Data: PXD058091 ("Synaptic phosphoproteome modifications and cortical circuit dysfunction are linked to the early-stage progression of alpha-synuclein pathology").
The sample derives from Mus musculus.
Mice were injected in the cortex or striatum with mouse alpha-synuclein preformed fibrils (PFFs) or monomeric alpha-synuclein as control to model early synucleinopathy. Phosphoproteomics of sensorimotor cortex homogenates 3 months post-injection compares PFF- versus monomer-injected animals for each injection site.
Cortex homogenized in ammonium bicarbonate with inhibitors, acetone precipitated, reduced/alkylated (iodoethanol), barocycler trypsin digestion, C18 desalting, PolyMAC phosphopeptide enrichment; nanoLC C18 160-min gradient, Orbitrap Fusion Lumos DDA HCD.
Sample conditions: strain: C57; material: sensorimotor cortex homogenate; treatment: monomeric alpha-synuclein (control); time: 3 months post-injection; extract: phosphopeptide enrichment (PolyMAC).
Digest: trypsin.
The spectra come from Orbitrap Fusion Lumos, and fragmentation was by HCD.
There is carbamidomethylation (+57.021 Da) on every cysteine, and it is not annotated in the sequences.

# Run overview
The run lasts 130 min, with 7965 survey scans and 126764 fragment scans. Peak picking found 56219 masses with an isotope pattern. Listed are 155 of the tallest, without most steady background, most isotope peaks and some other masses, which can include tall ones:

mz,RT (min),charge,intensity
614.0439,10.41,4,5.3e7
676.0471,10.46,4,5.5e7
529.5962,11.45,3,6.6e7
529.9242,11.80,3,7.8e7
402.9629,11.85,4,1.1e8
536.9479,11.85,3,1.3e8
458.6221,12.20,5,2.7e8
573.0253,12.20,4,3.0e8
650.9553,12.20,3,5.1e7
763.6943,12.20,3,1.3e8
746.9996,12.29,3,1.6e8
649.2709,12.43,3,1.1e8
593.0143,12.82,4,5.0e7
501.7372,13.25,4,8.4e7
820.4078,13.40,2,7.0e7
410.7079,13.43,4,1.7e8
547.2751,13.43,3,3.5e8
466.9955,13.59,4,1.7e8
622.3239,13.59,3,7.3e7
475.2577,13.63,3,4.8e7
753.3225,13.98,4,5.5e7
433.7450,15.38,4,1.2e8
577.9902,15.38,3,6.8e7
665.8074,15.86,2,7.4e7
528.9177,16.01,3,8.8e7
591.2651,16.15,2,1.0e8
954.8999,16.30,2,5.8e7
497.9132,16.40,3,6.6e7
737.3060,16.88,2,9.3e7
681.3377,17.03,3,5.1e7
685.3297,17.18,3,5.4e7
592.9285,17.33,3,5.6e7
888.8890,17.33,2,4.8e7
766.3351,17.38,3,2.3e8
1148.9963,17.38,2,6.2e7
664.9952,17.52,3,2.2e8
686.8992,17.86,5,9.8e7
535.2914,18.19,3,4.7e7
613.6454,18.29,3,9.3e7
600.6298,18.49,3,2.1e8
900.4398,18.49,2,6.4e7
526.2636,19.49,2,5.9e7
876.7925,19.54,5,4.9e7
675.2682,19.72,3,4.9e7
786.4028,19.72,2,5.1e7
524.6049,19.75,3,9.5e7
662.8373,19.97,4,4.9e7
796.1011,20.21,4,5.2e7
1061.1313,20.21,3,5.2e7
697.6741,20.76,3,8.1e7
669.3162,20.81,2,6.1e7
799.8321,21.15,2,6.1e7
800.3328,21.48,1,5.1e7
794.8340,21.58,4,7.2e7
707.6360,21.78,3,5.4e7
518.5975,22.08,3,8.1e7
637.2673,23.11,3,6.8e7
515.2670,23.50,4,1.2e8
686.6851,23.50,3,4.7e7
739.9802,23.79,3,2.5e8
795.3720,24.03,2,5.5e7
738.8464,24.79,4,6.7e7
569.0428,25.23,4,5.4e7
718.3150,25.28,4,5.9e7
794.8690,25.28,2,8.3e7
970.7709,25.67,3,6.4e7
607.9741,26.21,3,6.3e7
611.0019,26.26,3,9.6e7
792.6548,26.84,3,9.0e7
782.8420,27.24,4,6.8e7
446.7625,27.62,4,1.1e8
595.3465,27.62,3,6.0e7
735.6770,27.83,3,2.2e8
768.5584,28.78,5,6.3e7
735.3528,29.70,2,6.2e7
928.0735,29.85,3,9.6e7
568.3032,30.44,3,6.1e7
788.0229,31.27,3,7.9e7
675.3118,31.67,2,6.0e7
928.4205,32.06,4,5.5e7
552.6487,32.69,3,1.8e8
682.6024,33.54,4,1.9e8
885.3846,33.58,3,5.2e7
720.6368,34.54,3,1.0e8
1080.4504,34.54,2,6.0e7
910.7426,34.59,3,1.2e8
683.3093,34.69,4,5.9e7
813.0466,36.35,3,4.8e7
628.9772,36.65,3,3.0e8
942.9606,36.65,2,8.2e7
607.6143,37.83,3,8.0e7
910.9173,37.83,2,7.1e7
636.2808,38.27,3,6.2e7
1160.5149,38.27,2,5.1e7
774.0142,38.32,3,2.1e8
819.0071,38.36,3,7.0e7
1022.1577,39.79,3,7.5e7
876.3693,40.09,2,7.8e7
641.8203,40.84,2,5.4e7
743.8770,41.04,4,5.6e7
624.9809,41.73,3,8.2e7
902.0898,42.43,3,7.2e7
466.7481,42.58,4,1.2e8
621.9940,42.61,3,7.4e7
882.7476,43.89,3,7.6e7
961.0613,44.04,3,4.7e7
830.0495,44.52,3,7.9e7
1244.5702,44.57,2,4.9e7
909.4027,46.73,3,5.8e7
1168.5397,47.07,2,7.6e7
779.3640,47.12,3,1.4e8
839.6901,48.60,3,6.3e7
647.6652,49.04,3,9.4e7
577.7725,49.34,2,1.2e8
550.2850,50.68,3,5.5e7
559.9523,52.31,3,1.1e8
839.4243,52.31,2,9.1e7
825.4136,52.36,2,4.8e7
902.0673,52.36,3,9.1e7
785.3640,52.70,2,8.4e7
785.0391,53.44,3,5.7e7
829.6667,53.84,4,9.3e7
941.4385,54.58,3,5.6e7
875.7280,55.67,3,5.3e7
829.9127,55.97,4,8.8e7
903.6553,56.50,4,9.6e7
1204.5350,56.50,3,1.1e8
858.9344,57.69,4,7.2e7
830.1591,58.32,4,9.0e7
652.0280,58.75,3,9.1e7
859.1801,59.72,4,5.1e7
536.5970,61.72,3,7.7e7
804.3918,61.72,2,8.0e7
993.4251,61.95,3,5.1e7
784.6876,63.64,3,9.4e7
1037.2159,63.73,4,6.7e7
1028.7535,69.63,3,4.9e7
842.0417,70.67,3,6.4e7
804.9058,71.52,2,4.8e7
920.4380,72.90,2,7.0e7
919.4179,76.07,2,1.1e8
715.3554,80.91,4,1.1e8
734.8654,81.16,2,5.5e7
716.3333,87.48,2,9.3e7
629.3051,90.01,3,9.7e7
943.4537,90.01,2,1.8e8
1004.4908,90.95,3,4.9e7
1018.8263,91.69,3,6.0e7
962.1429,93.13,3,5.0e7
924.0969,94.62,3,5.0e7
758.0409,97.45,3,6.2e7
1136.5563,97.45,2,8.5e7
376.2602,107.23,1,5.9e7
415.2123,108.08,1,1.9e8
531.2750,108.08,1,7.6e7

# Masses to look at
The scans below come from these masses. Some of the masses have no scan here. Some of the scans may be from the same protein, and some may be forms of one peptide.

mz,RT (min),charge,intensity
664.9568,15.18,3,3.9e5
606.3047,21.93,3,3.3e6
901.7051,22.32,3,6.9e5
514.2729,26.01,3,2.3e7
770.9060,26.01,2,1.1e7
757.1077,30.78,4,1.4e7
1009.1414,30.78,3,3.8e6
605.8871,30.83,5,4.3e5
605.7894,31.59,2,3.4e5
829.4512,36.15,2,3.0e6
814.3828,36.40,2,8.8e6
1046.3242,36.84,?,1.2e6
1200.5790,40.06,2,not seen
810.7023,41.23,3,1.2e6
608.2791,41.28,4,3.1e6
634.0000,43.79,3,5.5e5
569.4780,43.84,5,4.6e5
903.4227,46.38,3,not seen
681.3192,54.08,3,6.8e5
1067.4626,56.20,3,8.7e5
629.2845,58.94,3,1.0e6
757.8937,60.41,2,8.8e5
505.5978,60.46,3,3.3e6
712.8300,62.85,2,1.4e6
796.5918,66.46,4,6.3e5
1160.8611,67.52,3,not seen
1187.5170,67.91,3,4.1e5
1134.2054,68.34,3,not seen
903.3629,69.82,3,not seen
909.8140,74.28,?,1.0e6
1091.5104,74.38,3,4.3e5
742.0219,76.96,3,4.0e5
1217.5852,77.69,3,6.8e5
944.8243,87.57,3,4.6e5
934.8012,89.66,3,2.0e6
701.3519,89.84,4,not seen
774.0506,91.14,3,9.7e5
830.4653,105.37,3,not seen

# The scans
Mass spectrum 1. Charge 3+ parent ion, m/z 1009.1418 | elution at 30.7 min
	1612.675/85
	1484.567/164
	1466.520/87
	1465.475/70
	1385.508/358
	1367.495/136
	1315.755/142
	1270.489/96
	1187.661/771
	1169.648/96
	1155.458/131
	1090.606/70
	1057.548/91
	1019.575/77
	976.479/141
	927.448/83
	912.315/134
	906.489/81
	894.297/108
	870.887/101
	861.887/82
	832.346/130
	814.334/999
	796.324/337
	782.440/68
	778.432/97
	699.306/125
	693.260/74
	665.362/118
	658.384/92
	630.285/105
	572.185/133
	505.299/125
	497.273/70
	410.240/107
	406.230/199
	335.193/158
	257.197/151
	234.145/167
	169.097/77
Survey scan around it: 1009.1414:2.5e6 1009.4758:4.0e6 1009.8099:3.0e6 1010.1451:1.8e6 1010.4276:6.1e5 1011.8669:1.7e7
Best hit: ESRQES[Phospho]DPEDDDVKKPALQSSVVATSK
Estimated probability: 90%
Other candidates: ES[Phospho]RQESDPEDDDVKKPALQSSVVATSK 10%
Protein: Pinin (Pnn, O35691)
Ions assigned (top candidate): 169.10: int PA; 234.15: y2; 257.20: int KK; 335.19: y3; 406.23: y4; 410.24: int PALQ; 497.27: int PALQS; 505.30: y5; 572.19: int PEDDD; 630.29: b5; 658.38: y13^2; 693.26: b12-H3PO4^2; 699.31: b6-H3PO4; 778.43: y8; 814.33: b7-H3PO4; 870.89: b15-H3PO4^2; 894.30: b7-H2O; 906.49: y9; 912.32: b7; 976.48: precursor-H3PO4^3; 1019.58: y10; 1057.55: y20^2; 1090.61: y11; 1155.46: b10-H3PO4; 1169.65: y12-H2O; 1187.66: y12; 1270.49: b11-H3PO4; 1315.76: y13; 1385.51: b12-H3PO4; 1465.48: b12-H2O; 1484.57: b13-H3PO4; 1612.68: b14-H3PO4

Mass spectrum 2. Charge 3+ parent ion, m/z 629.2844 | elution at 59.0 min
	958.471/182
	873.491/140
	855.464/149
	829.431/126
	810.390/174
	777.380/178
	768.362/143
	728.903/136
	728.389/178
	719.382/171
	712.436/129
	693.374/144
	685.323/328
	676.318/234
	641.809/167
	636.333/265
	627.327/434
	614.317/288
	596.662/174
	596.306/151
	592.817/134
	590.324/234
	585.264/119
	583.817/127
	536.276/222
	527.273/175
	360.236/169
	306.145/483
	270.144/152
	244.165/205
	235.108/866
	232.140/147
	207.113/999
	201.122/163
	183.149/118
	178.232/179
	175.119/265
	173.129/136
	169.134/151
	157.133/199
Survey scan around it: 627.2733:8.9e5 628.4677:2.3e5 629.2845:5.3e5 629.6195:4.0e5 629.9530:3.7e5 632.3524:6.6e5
Best hit: YAALSLS[Phospho]ETS[Phospho]LTEKGR
Estimated probability: 60%
Other candidates: YAALSLS[Phospho]ET[Phospho]SLTEKGR 30%; YAALSLSET[Phospho]S[Phospho]LTEKGR 5%
Protein: Apical junction component 1 homolog (Ajm1, A2AJA9)
Ions assigned (top candidate): 173.13: int LS-CO; 175.12: y1; 201.12: int LS; 207.11: a2; 232.14: y2; 235.11: b2; 306.15: b3; 360.24: y3; 585.26: y10-H3PO4^2; 590.32: y5; 641.81: y11-H3PO4^2; 685.32: y12-H3PO4^2; 777.38: y14-H3PO4^2

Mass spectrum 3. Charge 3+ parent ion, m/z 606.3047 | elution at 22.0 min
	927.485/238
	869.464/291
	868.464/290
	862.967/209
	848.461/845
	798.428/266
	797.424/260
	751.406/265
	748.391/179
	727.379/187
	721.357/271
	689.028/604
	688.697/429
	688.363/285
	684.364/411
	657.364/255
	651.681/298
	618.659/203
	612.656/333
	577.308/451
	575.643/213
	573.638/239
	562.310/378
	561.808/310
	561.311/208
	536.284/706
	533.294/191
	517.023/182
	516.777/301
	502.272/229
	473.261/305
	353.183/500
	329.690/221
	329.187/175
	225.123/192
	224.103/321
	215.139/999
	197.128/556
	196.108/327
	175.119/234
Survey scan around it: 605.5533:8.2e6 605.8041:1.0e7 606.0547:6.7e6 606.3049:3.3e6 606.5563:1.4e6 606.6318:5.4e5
Best hit: GQSGAPADAPPAASQAAPPR
Estimated probability: 40%
Other candidates: none in contention
Protein: MAM domain containing glycosylphosphatidylinositol anchor 1 (Mdga1, E9Q6S8), if the peptide is right
Ions assigned: 175.12: y1; 797.42: y8; 798.43: y8 M+1; 868.46: y9; 869.46: y9 M+1

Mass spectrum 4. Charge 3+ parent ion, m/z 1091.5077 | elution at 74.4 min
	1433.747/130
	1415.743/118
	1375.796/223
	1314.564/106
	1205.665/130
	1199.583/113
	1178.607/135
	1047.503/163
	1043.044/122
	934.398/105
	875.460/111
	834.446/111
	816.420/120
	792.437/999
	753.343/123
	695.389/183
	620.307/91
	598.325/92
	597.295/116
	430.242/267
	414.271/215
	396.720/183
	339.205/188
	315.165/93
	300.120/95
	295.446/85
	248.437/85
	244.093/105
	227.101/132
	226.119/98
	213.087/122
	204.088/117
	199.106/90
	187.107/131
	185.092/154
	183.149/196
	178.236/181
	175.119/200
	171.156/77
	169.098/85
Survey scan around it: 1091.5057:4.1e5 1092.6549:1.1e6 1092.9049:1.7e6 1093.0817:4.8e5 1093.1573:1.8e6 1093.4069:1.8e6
Best hit: GTTPSDLT[Phospho]PDDSPLQSFPASPTSTPPPAPASR
Estimated probability: 15%
Other candidates: GTT[Phospho]PSDLTPDDSPLQSFPASPTSTPPPAPASR 15%; GTTPSDLTPDDS[Phospho]PLQSFPASPTSTPPPAPASR 10%; GTTPS[Phospho]DLTPDDSPLQSFPASPTSTPPPAPASR 10%
Protein: Junctophilin-3 (Jph3, Q9ET77), if the peptide is right
Ions assigned (top candidate): 175.12: y1; 300.12: int PSD; 339.21: int PLQ; 396.72: y8^2; 430.24: y4; 598.33: y6; 695.39: y7; 792.44: y8; 875.46: y9-H2O; 1178.61: y12; 1415.74: y15-H2O; 1433.75: y15

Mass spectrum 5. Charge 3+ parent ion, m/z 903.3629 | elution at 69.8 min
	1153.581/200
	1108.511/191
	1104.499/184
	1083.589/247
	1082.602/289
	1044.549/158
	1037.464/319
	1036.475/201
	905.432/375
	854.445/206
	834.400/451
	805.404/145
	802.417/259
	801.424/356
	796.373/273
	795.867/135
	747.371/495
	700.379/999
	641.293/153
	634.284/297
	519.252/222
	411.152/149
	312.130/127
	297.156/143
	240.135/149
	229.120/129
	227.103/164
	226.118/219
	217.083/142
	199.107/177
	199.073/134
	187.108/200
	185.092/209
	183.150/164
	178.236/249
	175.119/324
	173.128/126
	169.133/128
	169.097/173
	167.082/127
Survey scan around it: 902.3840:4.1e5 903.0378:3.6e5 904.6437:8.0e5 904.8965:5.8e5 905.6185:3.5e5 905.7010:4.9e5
Best hit: TNS[Phospho]EQVDEDADVDTAMASLDEQSR picked at isotope +2
Estimated probability: 30%
Other candidates: TN[Deamidated]SEQVDEDADVDT[Phospho]AMASLDEQSR picked at isotope +1 30%; TNSEQVDEDADVDT[Phospho]AMASLDEQSR picked at isotope +2 15%; T[Phospho]NSEQVDEDADVDTAMASLDEQSR picked at isotope +2 10%
Protein: Ubiquitin carboxyl-terminal hydrolase 20 (Usp20, Q8C6M1)
Ions assigned (top candidate): 175.12: y1; 199.07: b2-NH3; 519.25: y4; 634.28: y5; 641.29: b6-H3PO4; 747.37: y6; 795.87: y15-H2O^2; 796.37: y15-H2O^2 M+1; 834.40: y7; 905.43: y8; 1036.48: y9

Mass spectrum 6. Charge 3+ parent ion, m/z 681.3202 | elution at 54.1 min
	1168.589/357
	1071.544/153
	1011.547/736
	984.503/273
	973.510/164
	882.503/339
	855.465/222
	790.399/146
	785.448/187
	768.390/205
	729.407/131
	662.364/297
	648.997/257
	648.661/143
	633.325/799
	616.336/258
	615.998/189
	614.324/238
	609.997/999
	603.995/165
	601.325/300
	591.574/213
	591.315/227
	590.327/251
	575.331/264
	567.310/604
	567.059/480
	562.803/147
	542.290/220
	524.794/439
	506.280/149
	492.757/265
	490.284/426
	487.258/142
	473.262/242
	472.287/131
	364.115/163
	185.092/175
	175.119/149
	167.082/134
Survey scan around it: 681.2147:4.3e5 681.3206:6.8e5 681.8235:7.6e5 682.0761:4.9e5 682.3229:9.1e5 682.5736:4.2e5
Best hit: RYAALSLS[Phospho]ETS[Phospho]LTEKGR
Estimated probability: 50%
Other candidates: RYAALSLS[Phospho]ET[Phospho]SLTEKGR 30%
Protein: Apical junction component 1 homolog (Ajm1, A2AJA9), if the peptide is right
Ions assigned (top candidate): 175.12: y1; 487.26: b9-H3PO4^2; 575.33: b5; 590.33: y5; 648.66: precursor-H3PO4^3; 649.00: precursor-H3PO4^3 M+1; 662.36: b6; 973.51: b9-H3PO4

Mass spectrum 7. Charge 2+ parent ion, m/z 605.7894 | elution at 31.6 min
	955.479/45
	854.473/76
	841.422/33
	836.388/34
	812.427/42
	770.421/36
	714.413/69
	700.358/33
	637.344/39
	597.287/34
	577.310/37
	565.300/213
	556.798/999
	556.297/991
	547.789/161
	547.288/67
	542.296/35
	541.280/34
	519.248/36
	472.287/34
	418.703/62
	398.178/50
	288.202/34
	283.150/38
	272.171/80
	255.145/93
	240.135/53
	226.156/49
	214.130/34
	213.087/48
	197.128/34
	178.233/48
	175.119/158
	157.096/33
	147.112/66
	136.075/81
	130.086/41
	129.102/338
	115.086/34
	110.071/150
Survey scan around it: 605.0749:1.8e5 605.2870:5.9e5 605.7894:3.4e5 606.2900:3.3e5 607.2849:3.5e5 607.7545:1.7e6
Best hit: RGS[Phospho]DELTVPR picked at isotope +1
Estimated probability: 90%
Other candidates: none in contention
Protein: SRC kinase signaling inhibitor 1 (Srcin1, Q9QWI6)
Ions assigned: 175.12: y1; 214.13: b2; 255.15: y2-NH3; 272.17: y2; 283.15: b3-H3PO4; 398.18: b4-H3PO4; 472.29: y4; 556.30: precursor-H3PO4^2; 556.80: precursor-H3PO4^2 M+1; 714.41: y6; 955.48: y9-H3PO4

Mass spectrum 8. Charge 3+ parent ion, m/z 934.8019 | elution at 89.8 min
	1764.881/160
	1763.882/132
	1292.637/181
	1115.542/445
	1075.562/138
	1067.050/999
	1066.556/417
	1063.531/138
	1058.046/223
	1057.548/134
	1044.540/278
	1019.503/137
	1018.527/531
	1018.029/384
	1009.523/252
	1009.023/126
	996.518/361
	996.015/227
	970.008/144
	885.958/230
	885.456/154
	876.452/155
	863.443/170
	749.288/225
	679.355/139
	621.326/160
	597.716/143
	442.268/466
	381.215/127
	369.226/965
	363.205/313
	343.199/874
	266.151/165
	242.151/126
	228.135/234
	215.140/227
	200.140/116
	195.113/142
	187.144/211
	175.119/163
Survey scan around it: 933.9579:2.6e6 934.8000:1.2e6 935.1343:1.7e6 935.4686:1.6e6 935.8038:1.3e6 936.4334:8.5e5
Best hit: TLQVMPPPAPGPLLAS[Phospho]WHGGTGTSPPR
Estimated probability: 40%
Other candidates: TLQVMPPPAPGPLLASWHGGTGTS[Phospho]PPR 35%; TLQVMPPPAPGPLLASWHGGT[Phospho]GTSPPR 5%; TLQVMPPPAPGPLLASWHGGTGT[Phospho]SPPR 5%
Protein: Apical junction component 1 homolog (Ajm1, A2AJA9)
Ions assigned (top candidate): 175.12: y1; 187.14: a2; 195.11: int PP; 200.14: int QV-CO; 215.14: b2; 228.14: int QV; 242.15: int LQ; 266.15: int PPA; 343.20: b3; 363.21: int PPPA; 369.23: y3; 442.27: b4; 885.46: y18-H3PO4^2; 885.96: y18-H3PO4^2 M+1; 1018.03: y21-H3PO4^2; 1018.53: y21-H3PO4^2 M+1; 1066.56: y22-H3PO4^2; 1067.05: y22-H3PO4^2 M+1; 1115.54: y22^2

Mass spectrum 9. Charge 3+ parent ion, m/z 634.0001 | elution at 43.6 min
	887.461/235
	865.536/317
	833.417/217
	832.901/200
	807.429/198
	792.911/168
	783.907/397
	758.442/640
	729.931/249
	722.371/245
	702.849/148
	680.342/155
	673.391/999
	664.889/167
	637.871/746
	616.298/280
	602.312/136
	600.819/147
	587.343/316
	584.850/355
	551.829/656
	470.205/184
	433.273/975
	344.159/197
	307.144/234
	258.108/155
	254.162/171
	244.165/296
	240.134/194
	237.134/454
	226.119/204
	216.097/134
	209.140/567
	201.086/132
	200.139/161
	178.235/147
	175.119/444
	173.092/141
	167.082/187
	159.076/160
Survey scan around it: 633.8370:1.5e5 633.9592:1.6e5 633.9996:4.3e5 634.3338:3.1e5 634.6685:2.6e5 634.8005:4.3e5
Best hit: ASQGLATAPAS[Phospho]PPVLQRR
Estimated probability: 99%
Other candidates: none in contention
Protein: Apical junction component 1 homolog (Ajm1, A2AJA9)
Ions assigned: 159.08: b2; 173.09: int AT; 175.12: y1; 216.10: int SQ; 240.13: int APA; 344.16: b4; 433.27: y7^2; 551.83: y10-H3PO4^2; 587.34: y11-H3PO4^2; 600.82: y10^2; 637.87: y12-H3PO4^2; 673.39: y13-H3PO4^2; 722.37: y13^2; 729.93: y14-H3PO4^2; 758.44: y15-H3PO4^2; 807.43: y15^2; 865.54: y7

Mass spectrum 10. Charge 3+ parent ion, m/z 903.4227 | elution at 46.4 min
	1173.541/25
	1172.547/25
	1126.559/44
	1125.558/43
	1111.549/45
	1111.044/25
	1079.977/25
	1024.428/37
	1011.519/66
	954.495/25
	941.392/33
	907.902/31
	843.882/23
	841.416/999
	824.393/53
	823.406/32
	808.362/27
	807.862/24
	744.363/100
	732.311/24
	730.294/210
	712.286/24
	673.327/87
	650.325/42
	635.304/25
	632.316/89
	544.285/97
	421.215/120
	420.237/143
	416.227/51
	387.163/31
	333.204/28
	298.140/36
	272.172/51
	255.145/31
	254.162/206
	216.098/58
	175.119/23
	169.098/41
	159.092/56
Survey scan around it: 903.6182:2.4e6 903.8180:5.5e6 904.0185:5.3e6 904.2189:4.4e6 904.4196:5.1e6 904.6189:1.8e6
Best hit: SEPSPGSSGGVMEQHLVQHDRDMAR picked at isotope +1
Estimated probability: 45%
Other candidates: none in contention
Protein: Potassium/sodium hyperpolarization-activated cyclic nucleotide-gated channel 3 (Hcn3, O88705), if the peptide is right
Ions assigned: 175.12: y1; 744.36: y12-H2O^2

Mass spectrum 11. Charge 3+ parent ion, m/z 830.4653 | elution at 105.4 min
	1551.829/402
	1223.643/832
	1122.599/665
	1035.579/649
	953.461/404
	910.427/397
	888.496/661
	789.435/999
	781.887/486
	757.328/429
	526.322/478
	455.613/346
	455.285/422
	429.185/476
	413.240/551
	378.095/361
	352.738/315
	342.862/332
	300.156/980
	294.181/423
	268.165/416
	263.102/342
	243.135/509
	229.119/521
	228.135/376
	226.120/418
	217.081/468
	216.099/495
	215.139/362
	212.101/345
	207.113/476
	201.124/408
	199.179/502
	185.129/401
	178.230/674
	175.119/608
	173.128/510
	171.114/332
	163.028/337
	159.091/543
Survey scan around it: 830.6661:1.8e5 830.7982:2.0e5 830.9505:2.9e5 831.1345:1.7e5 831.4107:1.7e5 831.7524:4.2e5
Best hit: AVELLVELASLQTSFVTLDEAIK
Estimated probability: 90%
Other candidates: none in contention
Protein: V-type proton ATPase subunit D (Atp6v1d, P57746)
Ions assigned: 171.11: b2; 300.16: b3; 413.24: b4; 455.29: int VELL; 526.32: b5; 789.44: y7; 888.50: y8; 1035.58: y9; 1122.60: y10; 1223.64: y11; 1551.83: y14

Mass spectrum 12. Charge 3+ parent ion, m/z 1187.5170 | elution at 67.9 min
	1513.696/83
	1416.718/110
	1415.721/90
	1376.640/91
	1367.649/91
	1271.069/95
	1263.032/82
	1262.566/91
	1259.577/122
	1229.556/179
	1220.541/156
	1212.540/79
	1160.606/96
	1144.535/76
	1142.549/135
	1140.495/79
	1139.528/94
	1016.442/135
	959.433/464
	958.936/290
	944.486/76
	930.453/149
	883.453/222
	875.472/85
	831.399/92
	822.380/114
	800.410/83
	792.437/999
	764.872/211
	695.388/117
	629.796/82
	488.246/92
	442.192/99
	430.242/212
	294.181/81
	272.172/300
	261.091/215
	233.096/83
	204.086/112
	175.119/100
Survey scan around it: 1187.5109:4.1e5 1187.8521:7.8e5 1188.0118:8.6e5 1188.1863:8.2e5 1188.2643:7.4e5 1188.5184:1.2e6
Best hit: KGTTPSDLT[Phospho]PDDS[Phospho]PLQSFPASPT[Phospho]STPPPAPASR
Estimated probability: 60%
Other candidates: KGTTPSDLT[Phospho]PDDSPLQS[Phospho]FPASPT[Phospho]STPPPAPASR 15%
Protein: Junctophilin-3 (Jph3, Q9ET77), if the peptide is right
Ions assigned (top candidate): 175.12: y1; 430.24: y4; 629.80: y12^2; 695.39: y7; 792.44: y8; 800.41: b8; 822.38: y16-NH3^2; 875.47: y9-H2O; 883.45: b9-H3PO4; 1160.61: y12-H3PO4; 1415.72: y15-H3PO4; 1416.72: y15-H3PO4 M+1; 1513.70: y15

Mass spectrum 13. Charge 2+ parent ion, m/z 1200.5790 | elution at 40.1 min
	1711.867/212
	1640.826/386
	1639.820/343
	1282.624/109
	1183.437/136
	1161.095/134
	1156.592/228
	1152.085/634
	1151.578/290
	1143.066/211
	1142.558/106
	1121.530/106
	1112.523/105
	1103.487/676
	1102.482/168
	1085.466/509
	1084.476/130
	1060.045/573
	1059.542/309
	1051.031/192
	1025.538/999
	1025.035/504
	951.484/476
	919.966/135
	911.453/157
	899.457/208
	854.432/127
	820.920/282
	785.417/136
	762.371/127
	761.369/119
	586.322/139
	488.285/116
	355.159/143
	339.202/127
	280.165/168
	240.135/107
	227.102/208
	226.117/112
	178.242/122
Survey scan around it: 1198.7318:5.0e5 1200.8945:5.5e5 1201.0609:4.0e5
Best hit: S[Phospho]PSPLQAPEKEKENPAELAER
Estimated probability: 45%
Other candidates: SPS[Phospho]PLQAPEKEKENPAELAER 45%
Protein: Protein EFR3 homolog B (Efr3b, Q6ZQ18)
Ions assigned (top candidate): 339.20: int PLQ; 488.29: y4; 785.42: y7; 899.46: y8; 911.45: y16-NH3^2; 919.97: y16^2; 1025.04: y18^2; 1025.54: y18^2 M+1; 1059.54: y19-H2O^2; 1060.05: y19-NH3^2; 1151.58: precursor-H3PO4^2; 1152.09: precursor-H3PO4^2 M+1; 1156.59: y10; 1639.82: y14; 1640.83: y14 M+1

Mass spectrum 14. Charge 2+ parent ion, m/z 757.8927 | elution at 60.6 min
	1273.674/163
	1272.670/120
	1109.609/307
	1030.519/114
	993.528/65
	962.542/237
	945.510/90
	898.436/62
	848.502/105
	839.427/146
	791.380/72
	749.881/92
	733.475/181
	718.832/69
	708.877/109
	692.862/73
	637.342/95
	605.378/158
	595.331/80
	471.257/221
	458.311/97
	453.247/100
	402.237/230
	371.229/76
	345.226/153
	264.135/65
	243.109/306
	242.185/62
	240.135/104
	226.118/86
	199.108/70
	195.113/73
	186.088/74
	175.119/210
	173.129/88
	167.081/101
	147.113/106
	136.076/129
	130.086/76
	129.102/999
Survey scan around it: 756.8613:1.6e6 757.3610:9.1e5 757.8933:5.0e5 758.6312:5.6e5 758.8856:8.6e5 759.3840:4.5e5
Best hit: GGQYFNDKFIGLR
Estimated probability: 99%
Other candidates: none in contention
Protein: Synaptic vesicle glycoprotein 2A (Sv2a, Q9JIS5)
Ions assigned: 136.08: imm(Y); 175.12: y1; 243.11: b3; 345.23: y3; 458.31: y4; 605.38: y5; 733.48: y6; 848.50: y7; 945.51: y8-NH3; 962.54: y8; 1109.61: y9; 1272.67: y10; 1273.67: y10 M+1

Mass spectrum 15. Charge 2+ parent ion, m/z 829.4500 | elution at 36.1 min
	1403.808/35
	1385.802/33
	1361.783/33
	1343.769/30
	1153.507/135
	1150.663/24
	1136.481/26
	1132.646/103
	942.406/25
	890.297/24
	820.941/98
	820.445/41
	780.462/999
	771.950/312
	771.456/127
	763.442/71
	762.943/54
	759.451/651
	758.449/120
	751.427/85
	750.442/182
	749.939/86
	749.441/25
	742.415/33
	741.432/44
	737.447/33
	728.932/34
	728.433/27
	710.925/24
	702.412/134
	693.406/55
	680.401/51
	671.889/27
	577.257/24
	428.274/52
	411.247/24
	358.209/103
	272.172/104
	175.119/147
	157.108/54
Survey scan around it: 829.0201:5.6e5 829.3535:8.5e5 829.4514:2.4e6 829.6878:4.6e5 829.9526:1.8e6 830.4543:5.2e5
Best hit: RPPVVVNLSTS[Phospho]PRR
Estimated probability: 50%
Other candidates: RPPVVVNLS[Phospho]TSPRR 10%
Protein: Apical junction component 1 homolog (Ajm1, A2AJA9), if the peptide is right
Ions assigned (top candidate): 157.11: y1-H2O; 175.12: y1; 411.25: y3-NH3; 428.27: y3; 577.26: y4-H2O; 693.41: b13-H3PO4^2; 702.41: y13-H3PO4^2; 780.46: precursor-H3PO4^2; 820.45: precursor-H2O^2; 820.94: precursor-NH3^2; 1132.65: b11-H3PO4; 1385.80: b13-H3PO4; 1403.81: y13-H3PO4

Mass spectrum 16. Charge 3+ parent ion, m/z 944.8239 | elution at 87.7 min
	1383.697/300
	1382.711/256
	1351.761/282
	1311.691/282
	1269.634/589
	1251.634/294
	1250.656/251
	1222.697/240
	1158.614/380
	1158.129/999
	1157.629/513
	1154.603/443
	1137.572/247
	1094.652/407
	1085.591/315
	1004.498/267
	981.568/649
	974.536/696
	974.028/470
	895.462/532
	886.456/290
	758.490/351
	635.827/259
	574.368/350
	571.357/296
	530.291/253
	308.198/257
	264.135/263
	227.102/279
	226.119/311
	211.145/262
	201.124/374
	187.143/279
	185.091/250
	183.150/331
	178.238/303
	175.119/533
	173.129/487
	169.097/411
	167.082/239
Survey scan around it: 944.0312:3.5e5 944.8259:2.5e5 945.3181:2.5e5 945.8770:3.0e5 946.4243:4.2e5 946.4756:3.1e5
Best hit: SLTIRPALELQELDS[Phospho]PDDAIGTIKR picked at isotope +1
Estimated probability: 99%
Other candidates: none in contention
Protein: Mitogen-activated protein kinase kinase kinase kinase 2 (Map4k2, Q61161)
Ions assigned: 173.13: a2; 175.12: y1; 201.12: b2; 571.36: b5; 574.37: y5; 758.49: y7; 981.57: b9; 1085.59: y10; 1094.65: b10; 1269.63: y12-H3PO4; 1351.76: b12

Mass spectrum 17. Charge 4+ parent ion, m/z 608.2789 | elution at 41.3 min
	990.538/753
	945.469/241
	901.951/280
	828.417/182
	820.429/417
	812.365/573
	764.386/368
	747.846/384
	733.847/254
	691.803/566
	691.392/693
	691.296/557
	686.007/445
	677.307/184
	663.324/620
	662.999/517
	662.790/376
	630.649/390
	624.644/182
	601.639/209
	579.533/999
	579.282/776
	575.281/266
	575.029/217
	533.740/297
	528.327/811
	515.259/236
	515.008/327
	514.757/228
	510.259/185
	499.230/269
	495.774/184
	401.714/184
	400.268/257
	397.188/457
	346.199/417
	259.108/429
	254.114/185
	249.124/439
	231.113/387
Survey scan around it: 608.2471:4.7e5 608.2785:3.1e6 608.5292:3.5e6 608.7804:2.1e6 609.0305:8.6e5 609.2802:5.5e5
Best hit: EFS[Phospho]PSFQHREN[Deamidated]GLEYQRPK
Estimated probability: 90%
Other candidates: none in contention
Protein: Junctophilin-3 (Jph3, Q9ET77)
Ions assigned: 249.12: a2; 259.11: b2-H2O; 346.20: y5^2; 400.27: y3; 401.71: y6-H2O^2; 495.77: y8^2; 528.33: y4; 601.64: y14^3; 630.65: y15^3; 663.00: y16^3; 691.39: y5; 764.39: y12^2; 820.43: y6; 828.42: y13^2; 901.95: y14^2; 945.47: y15^2; 990.54: y8

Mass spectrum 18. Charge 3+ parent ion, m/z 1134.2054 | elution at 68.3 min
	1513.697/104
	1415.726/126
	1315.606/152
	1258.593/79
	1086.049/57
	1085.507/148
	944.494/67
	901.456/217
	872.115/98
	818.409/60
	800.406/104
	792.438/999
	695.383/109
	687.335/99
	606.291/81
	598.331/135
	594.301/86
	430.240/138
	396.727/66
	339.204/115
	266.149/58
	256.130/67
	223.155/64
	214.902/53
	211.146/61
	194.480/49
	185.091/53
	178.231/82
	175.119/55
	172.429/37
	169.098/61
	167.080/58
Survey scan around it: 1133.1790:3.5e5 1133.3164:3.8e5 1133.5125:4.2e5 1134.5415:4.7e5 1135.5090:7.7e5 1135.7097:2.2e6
Best hit: KGTTPSDLTPDDSPLQSFPASPTST[Phospho]PPPAPASR
Estimated probability: 35%
Other candidates: KGTTPSDLTPDDSPLQSFPASPTS[Phospho]TPPPAPASR 20%; KGTTPSDLTPDDSPLQSFPASPT[Phospho]STPPPAPASR 15%; KGTTPSDLTPDDSPLQSFPAS[Phospho]PTSTPPPAPASR 10%
Protein: Junctophilin-3 (Jph3, Q9ET77)
Ions assigned (top candidate): 167.08: int PS-H2O; 169.10: b2-NH3; 175.12: y1; 185.09: int PS; 211.15: int PL; 256.13: int PAS; 266.15: int PPA; 339.20: int PLQ; 396.73: y8^2; 430.24: y4; 598.33: y6; 687.34: b7; 695.38: y7; 792.44: y8; 800.41: b8; 818.41: b16-H2O^2; 901.46: b9; 1258.59: y12; 1315.61: b13; 1415.73: y15-H3PO4; 1513.70: y15

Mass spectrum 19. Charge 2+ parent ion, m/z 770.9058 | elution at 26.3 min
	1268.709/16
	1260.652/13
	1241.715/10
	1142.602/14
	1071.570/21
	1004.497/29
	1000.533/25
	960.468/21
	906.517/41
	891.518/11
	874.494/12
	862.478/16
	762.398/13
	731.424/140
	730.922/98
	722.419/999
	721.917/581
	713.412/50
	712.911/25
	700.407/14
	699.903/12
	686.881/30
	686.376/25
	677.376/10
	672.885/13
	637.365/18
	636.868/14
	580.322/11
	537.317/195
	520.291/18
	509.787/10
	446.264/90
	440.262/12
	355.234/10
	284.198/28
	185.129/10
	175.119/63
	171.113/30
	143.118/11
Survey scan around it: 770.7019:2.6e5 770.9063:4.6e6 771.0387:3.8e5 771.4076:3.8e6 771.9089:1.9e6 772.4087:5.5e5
Best hit: VALAAGS[Phospho]PTRPPPAR
Estimated probability: 99%
Other candidates: none in contention
Protein: Apical junction component 1 homolog (Ajm1, A2AJA9)
Ions assigned: 143.12: a2; 171.11: b2; 175.12: y1; 185.13: int AL; 284.20: b3; 355.23: b4; 440.26: y4; 446.26: y8^2; 520.29: y5-NH3; 537.32: y5; 580.32: y12-H3PO4^2; 636.87: y13-H3PO4^2; 637.37: y13-H3PO4^2 M+1; 721.92: precursor-H3PO4^2; 722.42: precursor-H3PO4^2 M+1; 762.40: precursor-NH3^2; 874.49: y8-NH3; 891.52: y8; 906.52: b10-H3PO4; 1004.50: b10; 1268.71: b14-H3PO4

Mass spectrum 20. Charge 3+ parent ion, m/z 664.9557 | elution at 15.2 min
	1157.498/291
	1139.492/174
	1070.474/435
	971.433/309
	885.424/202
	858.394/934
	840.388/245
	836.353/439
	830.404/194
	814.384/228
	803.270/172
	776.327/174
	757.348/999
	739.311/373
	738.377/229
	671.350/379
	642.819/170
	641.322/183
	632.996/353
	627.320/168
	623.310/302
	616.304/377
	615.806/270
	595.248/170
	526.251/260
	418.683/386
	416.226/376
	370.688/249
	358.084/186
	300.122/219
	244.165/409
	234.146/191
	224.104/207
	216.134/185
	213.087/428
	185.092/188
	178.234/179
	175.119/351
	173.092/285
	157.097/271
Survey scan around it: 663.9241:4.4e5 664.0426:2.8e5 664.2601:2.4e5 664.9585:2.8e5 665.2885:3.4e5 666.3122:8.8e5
Best hit: TASRPEDTPDSPSGPSS[Phospho]PK
Estimated probability: 95%
Other candidates: none in contention
Protein: F-actin-uncapping protein LRRC16A (Carmil1, Q6EDY6)
Ions assigned: 157.10: y3-H3PO4^2; 173.09: b2; 185.09: int SP; 213.09: int PD; 244.17: y2; 416.23: b4; 418.68: y8^2; 595.25: y5; 641.32: y7-H3PO4; 738.38: y8-H3PO4; 757.35: b7; 830.40: a8; 836.35: y8; 840.39: b8-H2O; 858.39: b8; 1070.47: b10; 1139.49: b11-H2O; 1157.50: b11

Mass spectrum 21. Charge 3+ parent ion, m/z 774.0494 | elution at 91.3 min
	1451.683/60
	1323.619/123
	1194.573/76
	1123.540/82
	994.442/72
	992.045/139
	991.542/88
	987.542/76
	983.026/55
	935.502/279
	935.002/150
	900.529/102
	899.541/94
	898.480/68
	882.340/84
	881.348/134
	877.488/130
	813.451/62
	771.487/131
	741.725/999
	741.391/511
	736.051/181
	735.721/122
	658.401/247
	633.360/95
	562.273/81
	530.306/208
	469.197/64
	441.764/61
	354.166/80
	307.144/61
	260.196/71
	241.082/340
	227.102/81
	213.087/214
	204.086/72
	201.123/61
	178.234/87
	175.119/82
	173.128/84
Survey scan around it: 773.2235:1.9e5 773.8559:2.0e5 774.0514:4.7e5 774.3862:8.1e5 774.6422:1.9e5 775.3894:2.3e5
Best hit: [Acetyl]-S[Phospho]ELDQLRQEAEQLKNQIR
Estimated probability: 99%
Other candidates: none in contention
Protein: Guanine nucleotide-binding protein G(I)/G(S)/G(T) subunit beta-1 (Gnb1, P62874)
Ions assigned: 175.12: y1; 241.08: b2-H3PO4; 354.17: b3-H3PO4; 441.76: y7-NH3^2; 469.20: b4-H3PO4; 530.31: y4; 562.27: b9-H3PO4^2; 658.40: y5; 741.39: precursor-H3PO4^3; 741.73: precursor-H3PO4^3 M+1; 771.49: y6; 813.45: y13^2; 877.49: y14^2; 899.54: y7; 935.00: y15^2; 935.50: y15^2 M+1; 983.03: y16-NH3^2; 991.54: y16^2; 992.05: y16^2 M+1; 1123.54: b9-H3PO4; 1194.57: b10-H3PO4; 1323.62: b11-H3PO4; 1451.68: b12-H3PO4

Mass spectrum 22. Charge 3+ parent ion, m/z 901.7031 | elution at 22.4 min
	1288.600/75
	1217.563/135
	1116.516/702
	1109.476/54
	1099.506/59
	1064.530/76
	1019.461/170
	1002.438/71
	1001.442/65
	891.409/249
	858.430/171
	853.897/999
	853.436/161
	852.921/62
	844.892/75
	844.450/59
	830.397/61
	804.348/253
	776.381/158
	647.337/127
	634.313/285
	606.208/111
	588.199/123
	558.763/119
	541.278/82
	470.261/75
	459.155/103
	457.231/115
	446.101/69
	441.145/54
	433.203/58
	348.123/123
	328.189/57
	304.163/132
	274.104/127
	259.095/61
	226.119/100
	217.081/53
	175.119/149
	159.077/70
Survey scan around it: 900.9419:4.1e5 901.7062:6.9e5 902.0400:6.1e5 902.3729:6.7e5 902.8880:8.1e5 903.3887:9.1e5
Best hit: SADAGS[Phospho]QKDSDDSAATPQDETIEER
Estimated probability: 40%
Other candidates: SADAGSQKDS[Phospho]DDSAATPQDETIEER 30%; SADAGSQKDSDDS[Phospho]AATPQDETIEER 30%
Protein: Triple functional domain protein (Trio, Q0KL02)
Ions assigned (top candidate): 159.08: b2; 175.12: y1; 226.12: int PQ; 259.10: int EE; 274.10: b3; 304.16: y2; 433.20: y3; 558.76: y9^2; 647.34: y5; 776.38: y6; 891.41: y7; 1001.44: y8-H2O; 1002.44: y8-NH3; 1019.46: y8; 1099.51: y9-NH3; 1116.52: y9; 1217.56: y10; 1288.60: y11

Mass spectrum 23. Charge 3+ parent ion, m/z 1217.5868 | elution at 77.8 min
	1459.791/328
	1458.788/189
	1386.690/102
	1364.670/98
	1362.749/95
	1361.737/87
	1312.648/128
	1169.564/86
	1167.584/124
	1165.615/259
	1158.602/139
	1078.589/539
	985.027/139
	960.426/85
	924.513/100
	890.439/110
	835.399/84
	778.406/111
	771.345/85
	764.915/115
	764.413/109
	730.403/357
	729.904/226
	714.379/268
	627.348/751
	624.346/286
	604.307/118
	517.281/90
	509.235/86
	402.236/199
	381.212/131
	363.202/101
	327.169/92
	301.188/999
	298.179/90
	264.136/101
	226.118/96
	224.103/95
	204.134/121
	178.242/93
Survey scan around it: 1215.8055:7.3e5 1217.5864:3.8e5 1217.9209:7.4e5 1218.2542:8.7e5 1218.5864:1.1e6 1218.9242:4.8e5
Best hit: AMVADNSVGDIESPVTPSTPGS[Phospho]PPVSPGPLSPGATPGK
Estimated probability: 75%
Other candidates: AMVADNSVGDIES[Phospho]PVTPSTPGSPPVSPGPLSPGATPGK 5%
Protein: RELT-like protein 1 (Rell1, Q8K2J7), if the peptide is right
Ions assigned (top candidate): 204.13: y2; 226.12: int PGA; 298.18: int PVT; 301.19: y3; 327.17: int PGAT; 381.21: int PPVS; 402.24: y4; 627.35: y7; 714.38: y8; 729.90: y16^2; 730.40: y16^2 M+1; 764.41: y17-H3PO4^2; 764.92: y17-H3PO4^2 M+1; 771.35: b8-NH3; 890.44: y19^2; 924.51: y10; 1078.59: y12; 1165.62: y13; 1361.74: y15; 1362.75: y15 M+1; 1458.79: y16; 1459.79: y16 M+1

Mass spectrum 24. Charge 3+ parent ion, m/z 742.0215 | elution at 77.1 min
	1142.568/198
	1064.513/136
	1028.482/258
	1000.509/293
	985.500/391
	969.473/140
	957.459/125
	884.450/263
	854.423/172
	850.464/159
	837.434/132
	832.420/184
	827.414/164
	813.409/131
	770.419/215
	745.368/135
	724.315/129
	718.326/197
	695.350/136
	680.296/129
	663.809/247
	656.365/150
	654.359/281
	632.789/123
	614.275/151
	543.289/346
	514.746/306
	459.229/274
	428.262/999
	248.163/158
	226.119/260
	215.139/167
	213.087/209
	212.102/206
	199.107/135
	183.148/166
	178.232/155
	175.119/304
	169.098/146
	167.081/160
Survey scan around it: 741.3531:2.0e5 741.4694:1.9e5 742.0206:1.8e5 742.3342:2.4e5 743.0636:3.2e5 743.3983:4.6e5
Best hit: KACADATLS[Phospho]QITNNIDPVGR
Estimated probability: 75%
Other candidates: KACADAT[Phospho]LSQITNNIDPVGR 10%
Protein: Guanine nucleotide-binding protein G(I)/G(S)/G(T) subunit beta-1 (Gnb1, P62874)
Ions assigned (top candidate): 175.12: y1; 213.09: int DP; 215.14: int TL; 428.26: y4; 514.75: b10-H3PO4^2; 543.29: y5; 656.37: y6; 718.33: b7; 745.37: y13-NH3^2; 770.42: y7; 884.45: y8; 985.50: y9; 1028.48: b10-H3PO4

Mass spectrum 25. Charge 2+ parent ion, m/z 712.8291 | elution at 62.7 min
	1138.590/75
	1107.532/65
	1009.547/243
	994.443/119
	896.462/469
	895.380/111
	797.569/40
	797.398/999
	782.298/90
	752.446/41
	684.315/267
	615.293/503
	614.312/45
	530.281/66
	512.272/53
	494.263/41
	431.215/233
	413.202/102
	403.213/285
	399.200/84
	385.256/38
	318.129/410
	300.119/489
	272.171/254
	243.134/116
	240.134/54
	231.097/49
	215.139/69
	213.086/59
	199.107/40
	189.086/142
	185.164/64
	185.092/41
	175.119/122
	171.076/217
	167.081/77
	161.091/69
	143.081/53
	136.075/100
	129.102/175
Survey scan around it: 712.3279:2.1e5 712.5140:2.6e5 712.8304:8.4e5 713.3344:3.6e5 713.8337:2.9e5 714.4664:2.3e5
Best hit: STELVLS[Phospho]PDMPR
Estimated probability: 99%
Other candidates: none in contention
Protein: RB1-inducible coiled-coil protein 1 (Rb1cc1, Q9ESK9)
Ions assigned: 161.09: a2; 171.08: b2-H2O; 175.12: y1; 185.09: int PD-CO; 189.09: b2; 213.09: int PD; 215.14: int EL-CO; 231.10: int TE; 243.13: int EL; 272.17: y2; 300.12: b3-H2O; 318.13: b3; 399.20: y7-H3PO4^2; 403.21: y3; 413.20: b4-H2O; 431.22: b4; 512.27: b5-H2O; 530.28: b5; 615.29: y5; 684.32: y6-H3PO4; 782.30: y6; 797.40: y7-H3PO4; 895.38: y7; 896.46: y8-H3PO4; 994.44: y8; 1009.55: y9-H3PO4; 1107.53: y9; 1138.59: y10-H3PO4

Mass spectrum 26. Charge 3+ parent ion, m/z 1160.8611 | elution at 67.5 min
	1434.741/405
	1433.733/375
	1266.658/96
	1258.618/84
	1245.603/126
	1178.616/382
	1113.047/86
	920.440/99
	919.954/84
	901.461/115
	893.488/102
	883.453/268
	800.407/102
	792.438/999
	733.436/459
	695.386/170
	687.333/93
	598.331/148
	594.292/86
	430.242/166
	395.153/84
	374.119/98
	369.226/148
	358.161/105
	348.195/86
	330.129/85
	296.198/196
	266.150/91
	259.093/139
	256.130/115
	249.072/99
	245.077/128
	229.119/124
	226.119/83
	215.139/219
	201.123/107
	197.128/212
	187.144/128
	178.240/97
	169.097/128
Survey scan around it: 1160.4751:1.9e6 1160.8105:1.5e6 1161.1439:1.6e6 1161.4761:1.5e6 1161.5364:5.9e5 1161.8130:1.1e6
Best hit: KGTTPSDLTPDDS[Phospho]PLQS[Phospho]FPASPTSTPPPAPASR
Estimated probability: 60%
Other candidates: KGTTPSDLT[Phospho]PDDS[Phospho]PLQSFPASPTSTPPPAPASR 20%; KGTTPSDLT[Phospho]PDDSPLQS[Phospho]FPASPTSTPPPAPASR 5%
Protein: Junctophilin-3 (Jph3, Q9ET77)
Ions assigned (top candidate): 169.10: b2-NH3; 187.14: int LT-CO; 197.13: int LT-H2O; 201.12: int DL-CO; 215.14: int LT; 229.12: int DL; 256.13: int PAS; 266.15: int PPA; 348.20: y7^2; 430.24: y4; 598.33: y6; 687.33: b7; 695.39: y7; 792.44: y8; 800.41: b8; 883.45: b9-H2O; 893.49: y9; 901.46: b9; 1178.62: y12; 1433.73: y15; 1434.74: y15 M+1

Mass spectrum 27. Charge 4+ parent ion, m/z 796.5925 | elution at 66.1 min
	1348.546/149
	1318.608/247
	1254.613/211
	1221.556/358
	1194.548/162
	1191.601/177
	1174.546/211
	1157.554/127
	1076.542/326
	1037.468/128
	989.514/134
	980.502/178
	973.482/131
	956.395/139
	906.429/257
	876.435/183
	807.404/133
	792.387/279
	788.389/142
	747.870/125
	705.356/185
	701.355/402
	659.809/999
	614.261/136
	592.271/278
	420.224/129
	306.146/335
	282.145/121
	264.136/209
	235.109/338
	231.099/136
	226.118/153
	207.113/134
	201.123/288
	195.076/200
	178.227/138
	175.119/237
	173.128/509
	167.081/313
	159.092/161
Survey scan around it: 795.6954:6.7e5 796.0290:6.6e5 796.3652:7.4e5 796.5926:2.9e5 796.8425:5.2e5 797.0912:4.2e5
Best hit: SLTEMSSDFGHSS[Phospho]PPPQPPSMNSLSSENR
Estimated probability: 35%
Other candidates: SLTEMS[Phospho]SDFGHSSPPPQPPSMNSLSSENR 15%; SLT[Phospho]EMSSDFGHSSPPPQPPSMNSLSSENR 15%; SLTEMSS[Phospho]DFGHSSPPPQPPSMNSLSSENR 10%
Protein: Ubiquitin carboxyl-terminal hydrolase CYLD (Cyld, Q80TQ2), if the peptide is right
Ions assigned (top candidate): 173.13: a2; 175.12: y1; 201.12: b2; 226.12: int PQ; 231.10: int TE; 264.14: int PPS-H2O; 282.15: int PPS; 420.22: int PPPQ; 592.27: y5; 614.26: int PPSMNS; 659.81: y12^2; 705.36: y6; 792.39: y7; 906.43: y8; 1037.47: y9; 1221.56: y11; 1318.61: y12; 1348.55: b13-H3PO4

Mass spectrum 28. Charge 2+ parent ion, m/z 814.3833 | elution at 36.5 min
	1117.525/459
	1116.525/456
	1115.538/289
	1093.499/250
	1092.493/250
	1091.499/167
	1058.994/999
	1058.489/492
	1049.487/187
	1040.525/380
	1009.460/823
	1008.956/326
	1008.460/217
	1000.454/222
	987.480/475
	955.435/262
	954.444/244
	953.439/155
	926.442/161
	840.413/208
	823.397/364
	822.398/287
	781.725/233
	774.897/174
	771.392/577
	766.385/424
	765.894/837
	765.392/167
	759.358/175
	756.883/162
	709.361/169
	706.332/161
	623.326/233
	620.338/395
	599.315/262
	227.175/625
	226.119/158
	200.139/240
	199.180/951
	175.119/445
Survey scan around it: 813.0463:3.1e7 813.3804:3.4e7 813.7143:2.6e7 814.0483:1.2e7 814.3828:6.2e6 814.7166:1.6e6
Best hit: ITAKEFS[Phospho]PSFQHR
Estimated probability: 90%
Other candidates: none in contention
Protein: Junctophilin-3 (Jph3, Q9ET77)
Ions assigned: 175.12: y1; 765.39: precursor-H3PO4^2; 771.39: y6; 840.41: y7-H3PO4; 926.44: a8; 954.44: b8; 987.48: y8-H3PO4; 1116.53: y9-H3PO4; 1117.53: y9-H3PO4 M+1

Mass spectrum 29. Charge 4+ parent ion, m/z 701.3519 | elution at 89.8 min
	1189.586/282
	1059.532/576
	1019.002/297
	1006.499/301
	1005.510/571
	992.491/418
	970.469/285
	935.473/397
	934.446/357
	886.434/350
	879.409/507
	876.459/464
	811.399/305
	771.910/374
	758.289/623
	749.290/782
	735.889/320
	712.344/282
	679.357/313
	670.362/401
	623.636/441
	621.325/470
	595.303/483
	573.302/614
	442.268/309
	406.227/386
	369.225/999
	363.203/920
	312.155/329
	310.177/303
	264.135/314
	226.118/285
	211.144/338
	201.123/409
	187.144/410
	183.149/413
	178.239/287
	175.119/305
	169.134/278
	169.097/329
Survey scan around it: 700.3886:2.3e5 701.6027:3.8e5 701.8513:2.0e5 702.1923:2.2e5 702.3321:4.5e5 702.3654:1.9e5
Best hit: TLQVMPPPAPGPLLASWHGGTGTS[Phospho]PPR
Estimated probability: 40%
Other candidates: TLQVMPPPAPGPLLASWHGGT[Phospho]GTSPPR 20%; TLQVMPPPAPGPLLAS[Phospho]WHGGTGTSPPR 20%; TLQVMPPPAPGPLLASWHGGTGT[Phospho]SPPR 10%
Protein: Apical junction component 1 homolog (Ajm1, A2AJA9)
Ions assigned (top candidate): 175.12: y1; 187.14: a2; 226.12: int APG; 363.20: int PPPA; 369.23: y3; 442.27: b4; 573.30: b5; 670.36: b6; 811.40: y9-H3PO4; 934.45: y18^2

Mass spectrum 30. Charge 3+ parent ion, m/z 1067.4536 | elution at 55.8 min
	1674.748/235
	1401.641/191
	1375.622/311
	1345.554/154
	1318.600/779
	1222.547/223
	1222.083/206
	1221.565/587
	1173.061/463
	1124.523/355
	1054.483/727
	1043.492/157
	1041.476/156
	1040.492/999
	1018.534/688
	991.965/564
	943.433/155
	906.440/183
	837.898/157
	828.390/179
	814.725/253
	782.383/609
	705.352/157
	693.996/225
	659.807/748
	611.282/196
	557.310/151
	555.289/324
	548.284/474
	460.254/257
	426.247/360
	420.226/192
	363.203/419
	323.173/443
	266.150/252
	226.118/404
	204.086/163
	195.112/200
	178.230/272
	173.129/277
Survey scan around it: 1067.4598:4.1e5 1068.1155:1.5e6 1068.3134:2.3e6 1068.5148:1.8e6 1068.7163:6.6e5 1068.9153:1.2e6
Best hit: S[Phospho]LTEM[Oxidation]SSDFGHSSPPPQPPSMNSLSSENR picked at isotope +1
Estimated probability: 20%
Other candidates: SLTEM[Oxidation]SSDFGHSS[Phospho]PPPQPPSMNSLSSENR picked at isotope +1 20%; SLTEM[Oxidation]S[Phospho]SDFGHSSPPPQPPSMNSLSSENR picked at isotope +1 5%
Protein: Ubiquitin carboxyl-terminal hydrolase CYLD (Cyld, Q80TQ2), if the peptide is right
Ions assigned (top candidate): 611.28: y11^2; 659.81: y12^2; 705.35: y6; 906.44: y8; 1221.57: y11; 1318.60: y12

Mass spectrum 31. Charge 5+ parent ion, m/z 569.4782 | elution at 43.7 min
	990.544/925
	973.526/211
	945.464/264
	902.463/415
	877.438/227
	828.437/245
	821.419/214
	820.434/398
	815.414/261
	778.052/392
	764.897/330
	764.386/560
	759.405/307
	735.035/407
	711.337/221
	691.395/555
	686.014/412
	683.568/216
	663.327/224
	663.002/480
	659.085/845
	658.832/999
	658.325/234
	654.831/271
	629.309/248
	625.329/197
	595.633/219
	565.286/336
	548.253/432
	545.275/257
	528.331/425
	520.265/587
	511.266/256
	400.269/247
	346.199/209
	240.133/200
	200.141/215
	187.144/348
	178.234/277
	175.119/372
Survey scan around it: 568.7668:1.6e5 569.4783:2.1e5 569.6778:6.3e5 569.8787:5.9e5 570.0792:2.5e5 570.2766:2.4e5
Relative to scan 17, the neutral mass is about 413.27 Da heavier. Shared peaks include that scan's y4, y5, y5^2, y6, y8, y12^2, y15^2 and y16^3.
Best hit: ITAKEFS[Phospho]PSFQHREN[Deamidated]GLEYQRPK
Estimated probability: 85%
Other candidates: none in contention
Protein: Junctophilin-3 (Jph3, Q9ET77)
Ions assigned: 187.14: a2; 346.20: y5^2; 400.27: y3; 528.33: y4; 663.00: y16^3; 691.40: y5; 759.41: b7-H3PO4; 764.39: y12^2; 820.43: y6; 945.46: y15^2; 973.53: y8-NH3; 990.54: y8

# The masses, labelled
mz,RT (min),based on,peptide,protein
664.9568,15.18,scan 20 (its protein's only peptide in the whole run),TASRPEDTPDSPSGPSS[Phospho]PK,Carmil1 (rests on one peptide)
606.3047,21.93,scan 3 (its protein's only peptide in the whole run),GQSGAPADAPPAASQAAPPR (only a guess),"Mdga1, if the peptide is right (rests on one peptide)"
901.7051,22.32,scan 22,SADAGS[Phospho]QKDSDDSAATPQDETIEER (site uncertain),Trio
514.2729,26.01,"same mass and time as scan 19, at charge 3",VALAAGS[Phospho]PTRPPPAR,Ajm1
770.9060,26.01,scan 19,VALAAGS[Phospho]PTRPPPAR,Ajm1
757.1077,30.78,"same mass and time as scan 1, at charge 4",ESRQES[Phospho]DPEDDDVKKPALQSSVVATSK (site uncertain),Pnn
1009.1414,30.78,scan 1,ESRQES[Phospho]DPEDDDVKKPALQSSVVATSK (site uncertain),Pnn
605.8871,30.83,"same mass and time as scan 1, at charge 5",ESRQES[Phospho]DPEDDDVKKPALQSSVVATSK (site uncertain),Pnn
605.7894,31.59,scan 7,RGS[Phospho]DELTVPR picked at isotope +1,Srcin1
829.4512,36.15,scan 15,RPPVVVNLSTS[Phospho]PRR (only a guess),"Ajm1, if the peptide is right"
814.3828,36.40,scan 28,ITAKEFS[Phospho]PSFQHR,Jph3
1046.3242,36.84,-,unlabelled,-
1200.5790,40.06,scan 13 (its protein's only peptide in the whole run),S[Phospho]PSPLQAPEKEKENPAELAER (site uncertain),Efr3b (rests on one peptide)
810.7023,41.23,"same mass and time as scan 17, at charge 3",EFS[Phospho]PSFQHREN[Deamidated]GLEYQRPK,Jph3
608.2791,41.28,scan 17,EFS[Phospho]PSFQHREN[Deamidated]GLEYQRPK,Jph3
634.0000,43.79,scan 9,ASQGLATAPAS[Phospho]PPVLQRR,Ajm1
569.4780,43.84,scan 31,ITAKEFS[Phospho]PSFQHREN[Deamidated]GLEYQRPK,Jph3
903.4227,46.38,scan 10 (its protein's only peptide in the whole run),SEPSPGSSGGVMEQHLVQHDRDMAR picked at isotope +1 (only a guess),"Hcn3, if the peptide is right (rests on one peptide)"
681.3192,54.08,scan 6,RYAALSLS[Phospho]ETS[Phospho]LTEKGR (uncertain),"Ajm1, if the peptide is right"
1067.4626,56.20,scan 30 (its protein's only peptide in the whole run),S[Phospho]LTEM[Oxidation]SSDFGHSSPPPQPPSMNSLSSENR picked at isotope +1 (only a guess),"Cyld, if the peptide is right (rests on one peptide)"
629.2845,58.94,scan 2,YAALSLS[Phospho]ETS[Phospho]LTEKGR (site uncertain),Ajm1
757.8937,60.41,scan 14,GGQYFNDKFIGLR,Sv2a
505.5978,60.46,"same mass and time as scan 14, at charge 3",GGQYFNDKFIGLR,Sv2a
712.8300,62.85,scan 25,STELVLS[Phospho]PDMPR,Rb1cc1
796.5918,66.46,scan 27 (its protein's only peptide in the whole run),SLTEMSSDFGHSS[Phospho]PPPQPPSMNSLSSENR (only a guess),"Cyld, if the peptide is right (rests on one peptide)"
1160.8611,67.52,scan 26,KGTTPSDLTPDDS[Phospho]PLQS[Phospho]FPASPTSTPPPAPASR (site uncertain),Jph3
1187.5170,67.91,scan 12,KGTTPSDLT[Phospho]PDDS[Phospho]PLQSFPASPT[Phospho]STPPPAPASR (uncertain),"Jph3, if the peptide is right"
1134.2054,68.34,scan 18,KGTTPSDLTPDDSPLQSFPASPTST[Phospho]PPPAPASR (site uncertain),Jph3
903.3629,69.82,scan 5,TNS[Phospho]EQVDEDADVDTAMASLDEQSR picked at isotope +2 (modification uncertain),Usp20
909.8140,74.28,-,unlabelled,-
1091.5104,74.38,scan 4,GTTPSDLT[Phospho]PDDSPLQSFPASPTSTPPPAPASR (only a guess),"Jph3, if the peptide is right"
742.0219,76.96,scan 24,KACADATLS[Phospho]QITNNIDPVGR (site uncertain),Gnb1
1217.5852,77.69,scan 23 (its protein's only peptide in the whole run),AMVADNSVGDIESPVTPSTPGS[Phospho]PPVSPGPLSPGATPGK (uncertain),"Rell1, if the peptide is right (rests on one peptide)"
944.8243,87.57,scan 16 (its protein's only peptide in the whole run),SLTIRPALELQELDS[Phospho]PDDAIGTIKR picked at isotope +1,Map4k2 (rests on one peptide)
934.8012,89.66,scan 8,TLQVMPPPAPGPLLAS[Phospho]WHGGTGTSPPR (site uncertain),Ajm1
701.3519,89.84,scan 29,TLQVMPPPAPGPLLASWHGGTGTS[Phospho]PPR (site uncertain),Ajm1
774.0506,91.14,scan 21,[Acetyl]-S[Phospho]ELDQLRQEAEQLKNQIR,Gnb1
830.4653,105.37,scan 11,AVELLVELASLQTSFVTLDEAIK,Atp6v1d

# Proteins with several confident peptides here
- Scans 2, 8, 9, 19 and 29: 4 peptides of Apical junction component 1 homolog (Ajm1, A2AJA9). These scans cover residues 99-116, 411-437, 503-518 and 848-862 of its 974 residues. Scans 6 and 15 may belong here too.
- Scans 17, 18, 26, 28 and 31: 4 peptides of Junctophilin-3 (Jph3, Q9ET77). These scans cover residues 414-436 and 463-495 of its 744 residues. Scans 4 and 12 may belong here too.
- Scans 21 and 24: 2 peptides of Guanine nucleotide-binding protein G(I)/G(S)/G(T) subunit beta-1 (Gnb1, P62874). These scans cover residues 2-19 and 23-42 of its 340 residues.